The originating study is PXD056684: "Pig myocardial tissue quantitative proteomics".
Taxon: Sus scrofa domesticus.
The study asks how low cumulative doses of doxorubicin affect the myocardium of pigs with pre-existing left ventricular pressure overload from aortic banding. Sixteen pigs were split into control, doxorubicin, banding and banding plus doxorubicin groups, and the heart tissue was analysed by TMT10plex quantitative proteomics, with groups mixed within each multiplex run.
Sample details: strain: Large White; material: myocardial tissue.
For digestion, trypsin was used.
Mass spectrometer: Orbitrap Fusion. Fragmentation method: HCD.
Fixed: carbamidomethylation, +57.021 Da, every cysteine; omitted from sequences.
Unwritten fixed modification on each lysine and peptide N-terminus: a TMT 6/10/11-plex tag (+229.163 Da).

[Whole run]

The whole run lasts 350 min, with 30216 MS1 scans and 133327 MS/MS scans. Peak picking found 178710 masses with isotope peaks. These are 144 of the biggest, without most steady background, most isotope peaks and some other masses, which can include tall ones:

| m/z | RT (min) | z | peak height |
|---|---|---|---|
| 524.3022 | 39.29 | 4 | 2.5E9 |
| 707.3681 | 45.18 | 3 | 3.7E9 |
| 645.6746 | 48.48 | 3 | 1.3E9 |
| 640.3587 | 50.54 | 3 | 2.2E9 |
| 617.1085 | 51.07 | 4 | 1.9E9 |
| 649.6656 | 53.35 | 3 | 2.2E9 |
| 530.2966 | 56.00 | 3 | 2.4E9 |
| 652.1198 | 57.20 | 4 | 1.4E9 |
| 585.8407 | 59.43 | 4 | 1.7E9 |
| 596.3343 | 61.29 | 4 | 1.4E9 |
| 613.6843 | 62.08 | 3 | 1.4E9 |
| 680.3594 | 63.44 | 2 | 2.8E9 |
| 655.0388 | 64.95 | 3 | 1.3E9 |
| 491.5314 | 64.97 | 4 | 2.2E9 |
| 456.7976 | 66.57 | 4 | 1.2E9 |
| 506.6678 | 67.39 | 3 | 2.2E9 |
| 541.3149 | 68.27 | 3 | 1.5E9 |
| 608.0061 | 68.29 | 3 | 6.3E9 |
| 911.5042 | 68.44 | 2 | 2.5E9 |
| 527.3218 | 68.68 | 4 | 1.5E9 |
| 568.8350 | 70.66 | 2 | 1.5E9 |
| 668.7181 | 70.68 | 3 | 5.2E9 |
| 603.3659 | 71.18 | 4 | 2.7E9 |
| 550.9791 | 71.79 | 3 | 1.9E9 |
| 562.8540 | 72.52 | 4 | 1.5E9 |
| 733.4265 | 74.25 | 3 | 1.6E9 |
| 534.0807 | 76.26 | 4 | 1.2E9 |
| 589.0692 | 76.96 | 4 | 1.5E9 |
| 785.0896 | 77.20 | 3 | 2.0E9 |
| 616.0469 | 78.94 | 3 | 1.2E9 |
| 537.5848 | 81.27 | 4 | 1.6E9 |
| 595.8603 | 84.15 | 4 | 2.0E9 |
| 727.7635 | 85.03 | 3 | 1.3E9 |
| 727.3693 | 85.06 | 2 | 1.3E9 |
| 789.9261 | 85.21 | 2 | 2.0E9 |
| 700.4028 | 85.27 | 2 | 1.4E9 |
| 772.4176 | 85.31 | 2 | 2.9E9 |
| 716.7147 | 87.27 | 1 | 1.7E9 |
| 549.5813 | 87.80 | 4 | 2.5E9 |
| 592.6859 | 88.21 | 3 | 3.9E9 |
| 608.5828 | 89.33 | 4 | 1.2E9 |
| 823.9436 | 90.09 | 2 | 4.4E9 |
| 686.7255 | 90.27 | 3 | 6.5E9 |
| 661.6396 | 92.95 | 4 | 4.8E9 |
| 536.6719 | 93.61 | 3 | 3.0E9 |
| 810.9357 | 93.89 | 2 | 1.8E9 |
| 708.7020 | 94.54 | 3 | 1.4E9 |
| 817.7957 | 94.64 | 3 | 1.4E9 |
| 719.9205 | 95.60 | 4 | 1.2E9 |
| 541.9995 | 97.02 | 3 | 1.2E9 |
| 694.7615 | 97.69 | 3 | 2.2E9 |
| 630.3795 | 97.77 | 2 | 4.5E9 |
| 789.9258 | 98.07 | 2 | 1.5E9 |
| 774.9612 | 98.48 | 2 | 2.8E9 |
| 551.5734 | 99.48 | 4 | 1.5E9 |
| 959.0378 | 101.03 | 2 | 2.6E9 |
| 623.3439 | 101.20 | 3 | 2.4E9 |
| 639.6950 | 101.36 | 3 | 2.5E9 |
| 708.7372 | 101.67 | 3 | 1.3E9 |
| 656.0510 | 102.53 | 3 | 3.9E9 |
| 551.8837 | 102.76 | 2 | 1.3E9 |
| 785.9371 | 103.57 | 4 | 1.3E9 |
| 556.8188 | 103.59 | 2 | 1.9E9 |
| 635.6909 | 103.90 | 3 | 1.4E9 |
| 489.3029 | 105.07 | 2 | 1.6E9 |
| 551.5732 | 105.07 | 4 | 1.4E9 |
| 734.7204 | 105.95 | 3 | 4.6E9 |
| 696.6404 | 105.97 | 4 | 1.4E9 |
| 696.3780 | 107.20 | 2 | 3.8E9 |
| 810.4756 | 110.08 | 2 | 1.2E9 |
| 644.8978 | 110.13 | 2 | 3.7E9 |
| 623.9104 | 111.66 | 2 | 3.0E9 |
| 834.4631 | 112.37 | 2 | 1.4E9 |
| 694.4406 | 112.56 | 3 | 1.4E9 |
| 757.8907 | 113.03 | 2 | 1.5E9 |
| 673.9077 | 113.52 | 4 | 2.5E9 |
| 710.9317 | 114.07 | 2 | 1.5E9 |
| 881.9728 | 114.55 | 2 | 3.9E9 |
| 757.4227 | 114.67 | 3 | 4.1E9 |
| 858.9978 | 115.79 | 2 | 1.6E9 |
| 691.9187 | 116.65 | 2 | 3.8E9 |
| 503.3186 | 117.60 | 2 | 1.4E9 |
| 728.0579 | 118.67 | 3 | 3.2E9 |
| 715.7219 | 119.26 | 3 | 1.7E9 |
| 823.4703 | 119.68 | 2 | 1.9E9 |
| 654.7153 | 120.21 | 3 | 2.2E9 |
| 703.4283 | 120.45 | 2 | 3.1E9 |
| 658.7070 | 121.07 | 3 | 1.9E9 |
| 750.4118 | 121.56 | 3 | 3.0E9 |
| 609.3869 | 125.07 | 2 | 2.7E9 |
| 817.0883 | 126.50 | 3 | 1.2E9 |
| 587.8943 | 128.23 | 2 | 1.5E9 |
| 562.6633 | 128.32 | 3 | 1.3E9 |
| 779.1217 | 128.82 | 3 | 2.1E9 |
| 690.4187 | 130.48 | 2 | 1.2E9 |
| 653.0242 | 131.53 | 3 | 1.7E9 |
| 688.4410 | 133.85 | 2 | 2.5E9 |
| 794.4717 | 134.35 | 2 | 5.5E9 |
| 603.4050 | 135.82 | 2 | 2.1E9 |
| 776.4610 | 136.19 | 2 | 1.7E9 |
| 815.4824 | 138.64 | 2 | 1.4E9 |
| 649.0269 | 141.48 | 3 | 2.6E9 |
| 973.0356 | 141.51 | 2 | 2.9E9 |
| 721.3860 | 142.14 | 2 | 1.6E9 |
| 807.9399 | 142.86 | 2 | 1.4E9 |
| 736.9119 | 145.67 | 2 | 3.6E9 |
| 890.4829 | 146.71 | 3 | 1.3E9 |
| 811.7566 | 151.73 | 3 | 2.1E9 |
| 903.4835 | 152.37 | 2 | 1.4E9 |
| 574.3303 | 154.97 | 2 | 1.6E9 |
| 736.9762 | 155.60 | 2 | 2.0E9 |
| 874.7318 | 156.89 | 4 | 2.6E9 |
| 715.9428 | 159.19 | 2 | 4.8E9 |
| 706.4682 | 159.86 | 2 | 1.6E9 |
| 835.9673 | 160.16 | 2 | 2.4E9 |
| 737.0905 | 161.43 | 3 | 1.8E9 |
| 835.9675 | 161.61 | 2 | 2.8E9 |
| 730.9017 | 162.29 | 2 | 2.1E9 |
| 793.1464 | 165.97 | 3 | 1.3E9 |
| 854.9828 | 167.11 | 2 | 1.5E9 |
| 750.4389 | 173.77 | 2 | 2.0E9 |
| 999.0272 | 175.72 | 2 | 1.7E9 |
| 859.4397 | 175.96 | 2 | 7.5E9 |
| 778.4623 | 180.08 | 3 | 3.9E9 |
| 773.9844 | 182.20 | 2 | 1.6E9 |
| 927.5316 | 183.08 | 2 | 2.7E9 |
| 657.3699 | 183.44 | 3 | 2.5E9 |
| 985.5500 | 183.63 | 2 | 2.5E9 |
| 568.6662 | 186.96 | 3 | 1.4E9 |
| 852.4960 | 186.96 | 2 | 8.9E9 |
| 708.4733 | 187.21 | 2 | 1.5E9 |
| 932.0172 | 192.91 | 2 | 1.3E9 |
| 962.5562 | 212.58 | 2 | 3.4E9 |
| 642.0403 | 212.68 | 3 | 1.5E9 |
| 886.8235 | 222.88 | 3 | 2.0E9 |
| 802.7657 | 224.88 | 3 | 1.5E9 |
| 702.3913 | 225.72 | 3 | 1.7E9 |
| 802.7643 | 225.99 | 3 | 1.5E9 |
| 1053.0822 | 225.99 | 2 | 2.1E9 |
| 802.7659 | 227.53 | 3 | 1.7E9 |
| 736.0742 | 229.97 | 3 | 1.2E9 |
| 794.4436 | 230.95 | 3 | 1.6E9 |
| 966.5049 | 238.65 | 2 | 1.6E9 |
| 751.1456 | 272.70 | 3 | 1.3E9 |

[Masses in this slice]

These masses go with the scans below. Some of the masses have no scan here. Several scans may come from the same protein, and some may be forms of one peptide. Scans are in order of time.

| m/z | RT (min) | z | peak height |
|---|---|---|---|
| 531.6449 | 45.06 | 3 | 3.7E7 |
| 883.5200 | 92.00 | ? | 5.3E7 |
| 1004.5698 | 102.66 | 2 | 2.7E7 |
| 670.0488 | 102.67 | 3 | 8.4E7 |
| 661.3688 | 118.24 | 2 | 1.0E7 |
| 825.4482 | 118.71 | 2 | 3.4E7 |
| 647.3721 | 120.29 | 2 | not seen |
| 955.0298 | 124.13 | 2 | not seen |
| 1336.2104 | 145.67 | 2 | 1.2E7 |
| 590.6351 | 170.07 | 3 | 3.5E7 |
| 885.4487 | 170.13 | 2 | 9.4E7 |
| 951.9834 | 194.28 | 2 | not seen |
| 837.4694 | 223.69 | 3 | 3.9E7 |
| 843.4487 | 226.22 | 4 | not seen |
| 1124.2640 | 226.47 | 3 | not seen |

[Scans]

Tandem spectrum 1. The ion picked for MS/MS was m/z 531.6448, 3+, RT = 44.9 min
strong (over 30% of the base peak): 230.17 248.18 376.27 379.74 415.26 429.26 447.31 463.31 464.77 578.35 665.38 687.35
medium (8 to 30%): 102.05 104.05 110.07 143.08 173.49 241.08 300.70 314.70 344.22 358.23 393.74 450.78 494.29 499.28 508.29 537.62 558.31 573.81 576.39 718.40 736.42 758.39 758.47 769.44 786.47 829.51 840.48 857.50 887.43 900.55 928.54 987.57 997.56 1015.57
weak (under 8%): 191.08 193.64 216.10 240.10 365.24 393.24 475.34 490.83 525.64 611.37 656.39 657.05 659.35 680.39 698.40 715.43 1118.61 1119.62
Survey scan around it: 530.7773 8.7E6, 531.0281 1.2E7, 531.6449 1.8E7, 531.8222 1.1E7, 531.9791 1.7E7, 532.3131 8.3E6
Possible identities:
  RLESAAASMAK (confidence 99%)
Protein: Long-chain specific acyl-CoA dehydrogenase, mitochondrial (ACADL, P79274)
Fragment ions:
- 447.31: y2
- 376.27: y1
- 230.17: tag ion
- 429.26: b6^2
- 665.38: y4
- 578.35: y3
- 464.77: b7^2
- 393.74: b5^2
- 508.29: b8^2
- 736.42: y5
- 499.28: b8-18^2
- 857.50: b6
- 102.05: E immonium
- 143.08: int(AA)
- 314.70: b3^2
- 769.44: b5-17
- 997.56: b8-18
- 900.55: a7
- 758.47: a5
- 786.47: b5
- 840.48: b6-17
- 928.54: b7
- 987.57: a8
- 1015.57: b8
- 829.51: a6
- 104.05: M immonium
- 573.81: b9^2
- 698.40: b4-17
- 193.64: b1^2
- 715.43: b4
- 525.64: precursor-18^3
- 611.37: b3-17
Probably mixed in: QAEEAEEQANTNLSK (4+, m/z 530.78): y2 463.31, b3 558.31, y3 576.39, b4 687.35, b5 758.39, b6 887.43

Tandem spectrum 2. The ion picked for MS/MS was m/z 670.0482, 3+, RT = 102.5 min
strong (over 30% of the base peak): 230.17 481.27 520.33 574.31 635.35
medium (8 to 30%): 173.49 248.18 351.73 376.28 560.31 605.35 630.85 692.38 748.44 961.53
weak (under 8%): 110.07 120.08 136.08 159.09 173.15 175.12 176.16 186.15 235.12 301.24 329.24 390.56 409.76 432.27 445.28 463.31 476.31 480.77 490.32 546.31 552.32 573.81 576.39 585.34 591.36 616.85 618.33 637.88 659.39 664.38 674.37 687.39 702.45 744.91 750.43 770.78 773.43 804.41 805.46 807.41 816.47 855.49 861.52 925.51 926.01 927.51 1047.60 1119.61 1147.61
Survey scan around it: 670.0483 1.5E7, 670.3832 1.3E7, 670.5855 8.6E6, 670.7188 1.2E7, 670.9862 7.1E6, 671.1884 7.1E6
Possible identities:
  KDGSDWILN[+0.9840]GSK (confidence 99%)
Protein: Long-chain specific acyl-CoA dehydrogenase, mitochondrial (ACADL, P79274)
Fragment ions:
- 481.27: b5^2
- 230.17: tag ion
- 635.35: y4
- 520.33: y3
- 574.31: b6^2
- 748.44: y5
- 376.28: y1
- 630.85: b7^2
- 961.53: b5
- 351.73: b2^2
- 744.91: b9^2
- 463.31: y2
- 1147.61: b6
- 861.52: y6
- 1047.60: y7
- 687.39: b8^2
- 618.33: y4-17
- 159.09: W immonium
- 702.45: b2

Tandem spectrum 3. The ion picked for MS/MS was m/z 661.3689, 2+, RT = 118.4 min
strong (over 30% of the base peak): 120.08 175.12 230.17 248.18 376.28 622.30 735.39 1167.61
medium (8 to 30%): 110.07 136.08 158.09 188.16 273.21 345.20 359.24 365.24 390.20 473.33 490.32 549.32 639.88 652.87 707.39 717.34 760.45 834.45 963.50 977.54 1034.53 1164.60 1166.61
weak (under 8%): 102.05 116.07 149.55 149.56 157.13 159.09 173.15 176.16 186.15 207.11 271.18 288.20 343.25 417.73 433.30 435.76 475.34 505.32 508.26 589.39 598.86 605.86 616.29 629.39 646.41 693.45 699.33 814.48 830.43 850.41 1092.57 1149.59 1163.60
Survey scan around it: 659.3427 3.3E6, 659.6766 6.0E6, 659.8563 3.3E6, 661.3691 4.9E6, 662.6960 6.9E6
Possible identities:
  DYNLVEALR (confidence 99%)
Protein: Serpin family D member 1 (SERPIND1, A0A8D0JJ69)
Fragment ions:
- 230.17: tag ion
- 175.12: y1
- 735.39: b4
- 622.30: b3
- 963.50: b6
- 977.54: y8
- 345.20: b1
- 359.24: y3
- 834.45: b5
- 158.09: y1-17
- 707.39: a4
- 1034.53: b7
- 136.08: Y immonium
- 271.18: y2-17
- 508.26: b2
- 814.48: y7
- 288.20: y2
- 102.05: E immonium

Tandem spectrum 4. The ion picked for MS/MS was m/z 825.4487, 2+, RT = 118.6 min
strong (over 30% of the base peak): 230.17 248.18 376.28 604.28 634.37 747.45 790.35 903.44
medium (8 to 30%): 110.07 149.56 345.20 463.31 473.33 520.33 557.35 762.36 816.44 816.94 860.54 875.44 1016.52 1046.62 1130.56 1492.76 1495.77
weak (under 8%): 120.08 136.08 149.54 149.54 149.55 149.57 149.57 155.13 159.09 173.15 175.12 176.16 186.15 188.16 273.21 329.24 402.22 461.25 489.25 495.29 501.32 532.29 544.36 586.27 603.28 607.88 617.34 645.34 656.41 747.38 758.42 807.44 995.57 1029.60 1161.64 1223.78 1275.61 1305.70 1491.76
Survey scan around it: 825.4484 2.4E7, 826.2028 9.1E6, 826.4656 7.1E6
Compared with scan 2, the neutral mass is about 358.24 Da lighter. The peaks in common include that scan's y1, y2 and y3.
Possible identities:
  DGSDWILNGSK (confidence 99%)
Protein: Long-chain specific acyl-CoA dehydrogenase, mitochondrial (ACADL, P79274)
Fragment ions:
- 604.28: b4
- 230.17: tag ion
- 790.35: b5
- 747.45: y5
- 903.44: b6
- 376.28: y1
- 634.37: y4
- 345.20: b1
- 520.33: y3
- 1046.62: y7
- 816.94: precursor-17^2
- 1016.52: b7
- 875.44: a6
- 860.54: y6
- 762.36: a5
- 816.44: precursor-18^2
- 1130.56: b8
- 463.31: y2
- 489.25: b3
- 402.22: b2
- 1305.70: y10
- 617.34: y4-17
- 461.25: a3
- 586.27: b4-18
- 1029.60: y7-17
- 1161.64: y8
- 159.09: W immonium

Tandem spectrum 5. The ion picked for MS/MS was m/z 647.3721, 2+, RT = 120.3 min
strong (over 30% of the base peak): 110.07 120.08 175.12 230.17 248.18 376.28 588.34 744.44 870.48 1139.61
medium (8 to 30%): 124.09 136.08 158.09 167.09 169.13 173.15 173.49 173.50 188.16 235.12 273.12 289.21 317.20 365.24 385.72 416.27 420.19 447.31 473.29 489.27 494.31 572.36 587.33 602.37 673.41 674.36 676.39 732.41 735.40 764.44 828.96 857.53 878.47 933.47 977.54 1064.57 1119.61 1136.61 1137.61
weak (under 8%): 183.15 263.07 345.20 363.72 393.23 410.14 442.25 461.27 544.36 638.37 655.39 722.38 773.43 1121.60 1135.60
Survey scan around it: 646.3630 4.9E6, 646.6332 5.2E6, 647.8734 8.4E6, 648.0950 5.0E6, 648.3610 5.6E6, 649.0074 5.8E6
Possible identities:
  SVGVTALFDR (confidence 99%)
Protein: Serpin family D member 1 (SERPIND1, A0A8D0JJ69)
Fragment ions:
- 230.17: tag ion
- 175.12: y1
- 120.08: F immonium
- 744.44: b6
- 489.27: y9^2
- 317.20: b1
- 857.53: b7
- 673.41: b5
- 878.47: y8
- 473.29: b3
- 572.36: b4
- 158.09: y1-17
- 977.54: y9
- 273.12: y2-17
- 420.19: y3-17
- 416.27: b2
- 289.21: a1
- 1119.61: b9
- 655.39: b5-18
- 638.37: precursor-18^2
- 544.36: a4
- 722.38: y6

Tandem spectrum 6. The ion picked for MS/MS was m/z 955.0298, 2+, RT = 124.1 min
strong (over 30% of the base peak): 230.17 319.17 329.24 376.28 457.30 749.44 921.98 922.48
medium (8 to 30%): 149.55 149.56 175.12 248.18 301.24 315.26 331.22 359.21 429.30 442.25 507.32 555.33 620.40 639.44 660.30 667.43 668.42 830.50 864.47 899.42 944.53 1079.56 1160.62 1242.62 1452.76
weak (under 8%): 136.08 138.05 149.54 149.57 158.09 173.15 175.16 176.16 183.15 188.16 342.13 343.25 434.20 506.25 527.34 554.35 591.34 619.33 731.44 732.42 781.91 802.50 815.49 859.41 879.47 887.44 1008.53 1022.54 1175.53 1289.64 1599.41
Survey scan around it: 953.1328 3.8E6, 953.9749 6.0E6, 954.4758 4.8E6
Possible identities:
  VQPIYGGTN[+0.9840]EIMK (confidence 99%)
Protein: Long-chain specific acyl-CoA dehydrogenase, mitochondrial (ACADL, P79274)
Fragment ions:
- 230.17: tag ion
- 457.30: b2
- 329.24: b1
- 749.44: y4
- 376.28: y1
- 301.24: a1
- 620.40: y3
- 944.53: b7
- 507.32: y2
- 667.43: b4
- 1079.56: y8
- 864.47: y5
- 1242.62: y9
- 639.44: a4
- 429.30: a2
- 1160.62: b9
- 830.50: b5
- 1452.76: y11
- 1022.54: y7
- 136.08: Y immonium
- 554.35: b3
- 732.42: y4-17
- 731.44: y4-18
- 781.91: y12-18^2
- 802.50: a5

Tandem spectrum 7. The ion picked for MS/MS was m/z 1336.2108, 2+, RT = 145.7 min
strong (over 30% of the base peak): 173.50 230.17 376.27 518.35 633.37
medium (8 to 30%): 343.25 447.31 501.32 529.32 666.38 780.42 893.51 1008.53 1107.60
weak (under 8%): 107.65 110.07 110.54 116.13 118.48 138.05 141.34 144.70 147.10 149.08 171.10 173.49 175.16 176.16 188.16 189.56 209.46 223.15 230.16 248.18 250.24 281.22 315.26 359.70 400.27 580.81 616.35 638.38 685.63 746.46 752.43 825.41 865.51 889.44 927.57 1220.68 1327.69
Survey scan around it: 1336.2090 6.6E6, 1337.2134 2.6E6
Possible identities: unknown

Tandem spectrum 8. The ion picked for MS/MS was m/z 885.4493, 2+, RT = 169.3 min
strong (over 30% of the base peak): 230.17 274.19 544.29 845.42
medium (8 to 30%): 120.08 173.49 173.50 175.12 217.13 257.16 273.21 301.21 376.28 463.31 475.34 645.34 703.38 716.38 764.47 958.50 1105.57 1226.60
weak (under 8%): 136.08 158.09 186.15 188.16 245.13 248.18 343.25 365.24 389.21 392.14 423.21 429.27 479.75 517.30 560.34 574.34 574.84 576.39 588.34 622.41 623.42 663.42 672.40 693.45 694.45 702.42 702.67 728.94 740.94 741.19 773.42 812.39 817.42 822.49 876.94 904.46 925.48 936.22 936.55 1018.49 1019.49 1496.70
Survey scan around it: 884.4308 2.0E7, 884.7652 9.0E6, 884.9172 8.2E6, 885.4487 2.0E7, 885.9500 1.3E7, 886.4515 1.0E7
Possible identities:
  AQDTAELFFEDVR (confidence 99%)
Protein: Long-chain specific acyl-CoA dehydrogenase, mitochondrial (ACADL, P79274)
Fragment ions:
- 274.19: y2
- 230.17: tag ion
- 845.42: b6
- 544.29: b3
- 175.12: y1
- 958.50: b7
- 120.08: F immonium
- 301.21: b1
- 1226.60: y10
- 1105.57: b8
- 645.34: b4
- 273.21: a1
- 716.38: b5
- 257.16: y2-17
- 429.27: b2
- 1496.70: b11
- 925.48: y7
- 389.21: y3
- 158.09: y1-17
- 817.42: a6
- 392.14: int(FED)
- 812.39: y6
- 876.94: precursor-17^2

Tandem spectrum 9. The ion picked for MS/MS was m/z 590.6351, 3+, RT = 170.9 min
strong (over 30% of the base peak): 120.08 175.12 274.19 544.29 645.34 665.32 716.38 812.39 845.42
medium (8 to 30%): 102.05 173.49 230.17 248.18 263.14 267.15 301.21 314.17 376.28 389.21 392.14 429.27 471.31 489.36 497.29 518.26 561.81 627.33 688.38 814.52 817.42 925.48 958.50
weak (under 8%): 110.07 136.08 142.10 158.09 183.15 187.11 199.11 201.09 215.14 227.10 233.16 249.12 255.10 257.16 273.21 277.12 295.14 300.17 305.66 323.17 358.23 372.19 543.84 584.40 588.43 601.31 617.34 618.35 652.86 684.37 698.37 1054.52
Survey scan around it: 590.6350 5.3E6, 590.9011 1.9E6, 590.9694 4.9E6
Same neutral mass as scan 8, at another charge, but 2 min later. Shared peaks include scan 8's b5, b6, b7, y1, y2, y3, y6 and y7.
Possible identities:
  AQDTAELFFEDVR (confidence 99%)
Protein: Long-chain specific acyl-CoA dehydrogenase, mitochondrial (ACADL, P79274)
Fragment ions:
- 274.19: y2
- 845.42: b6
- 120.08: F immonium
- 544.29: b3
- 716.38: b5
- 665.32: y5
- 645.34: b4
- 812.39: y6
- 175.12: y1
- 230.17: tag ion
- 627.33: b4-18
- 817.42: a6
- 429.27: b2
- 314.17: int(AEL)
- 301.21: b1
- 518.26: y4
- 925.48: y7
- 958.50: b7
- 688.38: a5
- 267.15: int(FF-28)
- 102.05: E immonium
- 389.21: y3
- 392.14: int(FED)
- 201.09: int(AE)
- 257.16: y2-17
- 698.37: b5-18
- 158.09: y1-17
- 1054.52: y8
- 273.21: a1
- 617.34: a4
- 277.12: int(FE)
- 249.12: int(FE-28)
- 295.14: int(FF)
- 372.19: y3-17

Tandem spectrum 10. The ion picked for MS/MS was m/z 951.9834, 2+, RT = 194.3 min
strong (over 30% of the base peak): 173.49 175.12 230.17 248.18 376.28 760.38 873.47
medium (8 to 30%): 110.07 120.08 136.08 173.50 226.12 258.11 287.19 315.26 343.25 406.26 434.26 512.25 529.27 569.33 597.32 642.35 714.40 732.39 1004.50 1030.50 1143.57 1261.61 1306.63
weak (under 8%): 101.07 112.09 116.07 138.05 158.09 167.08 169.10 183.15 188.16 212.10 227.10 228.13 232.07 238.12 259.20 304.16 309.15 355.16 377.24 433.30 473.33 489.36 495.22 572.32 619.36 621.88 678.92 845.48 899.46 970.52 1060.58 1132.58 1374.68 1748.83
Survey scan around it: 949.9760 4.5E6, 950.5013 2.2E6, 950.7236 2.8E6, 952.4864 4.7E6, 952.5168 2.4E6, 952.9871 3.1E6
Possible identities:
  GFYYLMQELPQER (confidence 99%)
Protein: Long-chain specific acyl-CoA dehydrogenase, mitochondrial (ACADL, P79274)
Fragment ions:
- 230.17: tag ion
- 175.12: y1
- 873.47: b5
- 760.38: b4
- 529.27: y4
- 512.25: y4-17
- 434.26: b2
- 406.26: a2
- 597.32: b3
- 642.35: y5
- 120.08: F immonium
- 287.19: b1
- 226.12: int(PQ)
- 1030.50: y8
- 1143.57: y9
- 1004.50: b6
- 1261.61: b8
- 136.08: Y immonium
- 569.33: a3
- 1306.63: y10
- 732.39: a4
- 258.11: int(QE)
- 899.46: y7
- 355.16: int(PQE)
- 304.16: y2
- 1132.58: b7
- 259.20: a1
- 1374.68: b9
- 112.09: R-17 immonium
- 845.48: a5
- 101.07: Q immonium
- 158.09: y1-17

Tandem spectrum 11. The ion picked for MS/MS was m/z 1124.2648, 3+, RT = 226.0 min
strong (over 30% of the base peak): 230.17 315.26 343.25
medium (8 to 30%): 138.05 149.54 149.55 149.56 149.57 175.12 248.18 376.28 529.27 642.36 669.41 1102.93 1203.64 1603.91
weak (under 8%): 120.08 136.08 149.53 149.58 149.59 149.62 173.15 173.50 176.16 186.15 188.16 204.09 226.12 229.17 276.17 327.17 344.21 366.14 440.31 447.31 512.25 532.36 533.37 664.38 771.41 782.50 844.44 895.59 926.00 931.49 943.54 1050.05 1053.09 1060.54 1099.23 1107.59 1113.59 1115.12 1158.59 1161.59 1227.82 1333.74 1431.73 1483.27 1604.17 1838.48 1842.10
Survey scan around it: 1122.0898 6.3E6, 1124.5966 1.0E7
Relative to scan 10, the neutral mass is about 1467.82 Da heavier. Shared peaks include scan 10's y1, y4 and y5.
Possible identities:
  LPASALLGEENKGFYYLM[+15.9949]QELPQER (confidence 90%)
Protein: Long-chain specific acyl-CoA dehydrogenase, mitochondrial (ACADL, P79274)
Fragment ions:
- 230.17: tag ion
- 343.25: b1
- 315.26: a1
- 1102.93: precursor-64^3
- 175.12: y1
- 529.27: y4
- 642.36: y5
- 669.41: b5
- 512.25: y4-17
- 327.17: int(PASA)
- 943.54: b14^2
- 782.50: b6
- 120.08: F immonium
- 136.08: Y immonium
- 895.59: b7
- 771.41: y6
- 440.31: b2

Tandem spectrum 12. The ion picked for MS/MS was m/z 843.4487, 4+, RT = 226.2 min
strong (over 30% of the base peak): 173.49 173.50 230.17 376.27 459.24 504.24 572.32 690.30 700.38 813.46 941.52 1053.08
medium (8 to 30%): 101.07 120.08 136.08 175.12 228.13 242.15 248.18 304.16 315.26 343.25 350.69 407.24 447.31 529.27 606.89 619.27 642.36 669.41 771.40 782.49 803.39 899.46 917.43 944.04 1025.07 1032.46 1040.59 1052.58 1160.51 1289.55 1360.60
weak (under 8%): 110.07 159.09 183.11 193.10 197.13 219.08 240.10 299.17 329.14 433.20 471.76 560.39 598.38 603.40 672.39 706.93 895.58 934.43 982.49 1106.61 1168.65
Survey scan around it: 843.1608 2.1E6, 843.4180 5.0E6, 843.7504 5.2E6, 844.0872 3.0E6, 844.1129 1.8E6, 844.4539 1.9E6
The same neutral mass as scan 11, at another charge and at about the same time. Shared peaks include that scan's b1, b5, b6, b7, y1, y4, y5 and y6.
Possible identities:
  LPASALLGEENKGFYYLM[+15.9949]QELPQER (confidence 99%)
Protein: Long-chain specific acyl-CoA dehydrogenase, mitochondrial (ACADL, P79274)
Fragment ions:
- 230.17: tag ion
- 175.12: y1
- 529.27: y4
- 669.41: b5
- 343.25: b1
- 304.16: y2
- 136.08: Y immonium
- 642.36: y5
- 782.49: b6
- 101.07: Q immonium
- 120.08: F immonium
- 1025.07: b15^2
- 899.46: y7
- 315.26: a1
- 771.40: y6
- 895.58: b7
- 598.38: b4
- 1106.61: b16^2
- 982.49: y8-64
Probably mixed in: NDLQLQVQAEQDNLADAEER (3+, m/z 843.42): y3 433.20, b2 459.24, y4 504.24, b3 572.32, y5 619.27, y6 690.30, b4 700.38, y7 803.39, b5 813.46, y8 917.43, b6 941.52, y9 1032.46, b7 1040.59, y10 1160.51, b8 1168.65, y11 1289.55, y12 1360.60

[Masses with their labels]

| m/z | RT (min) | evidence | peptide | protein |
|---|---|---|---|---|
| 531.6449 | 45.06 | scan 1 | RLESAAASMAK | ACADL |
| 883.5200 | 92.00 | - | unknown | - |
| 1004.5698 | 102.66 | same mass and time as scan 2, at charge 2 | KDGSDWILN[+0.9840]GSK | ACADL |
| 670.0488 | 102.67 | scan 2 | KDGSDWILN[+0.9840]GSK | ACADL |
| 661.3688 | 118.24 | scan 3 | DYNLVEALR | SERPIND1 |
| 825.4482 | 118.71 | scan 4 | DGSDWILNGSK | ACADL |
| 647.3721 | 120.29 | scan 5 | SVGVTALFDR | SERPIND1 |
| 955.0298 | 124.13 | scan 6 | VQPIYGGTN[+0.9840]EIMK | ACADL |
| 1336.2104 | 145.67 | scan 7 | unknown | - |
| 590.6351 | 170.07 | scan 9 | AQDTAELFFEDVR | ACADL |
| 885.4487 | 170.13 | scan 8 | AQDTAELFFEDVR | ACADL |
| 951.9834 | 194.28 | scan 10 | GFYYLMQELPQER | ACADL |
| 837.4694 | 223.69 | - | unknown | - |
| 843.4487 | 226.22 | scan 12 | LPASALLGEENKGFYYLM[+15.9949]QELPQER | ACADL |
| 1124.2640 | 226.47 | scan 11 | LPASALLGEENKGFYYLM[+15.9949]QELPQER | ACADL |

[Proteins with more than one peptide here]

- Scans 1, 2, 4, 6, 8, 9, 10, 11 and 12: 7 peptides of Long-chain specific acyl-CoA dehydrogenase, mitochondrial (ACADL, P79274). These scans cover residues 190-201, 255-292, 359-369 and 407-419 of its 430 residues.
- Scans 3 and 5: 2 peptides of Serpin family D member 1 (SERPIND1, A0A8D0JJ69). These scans cover residues 420-438 of its 517 residues.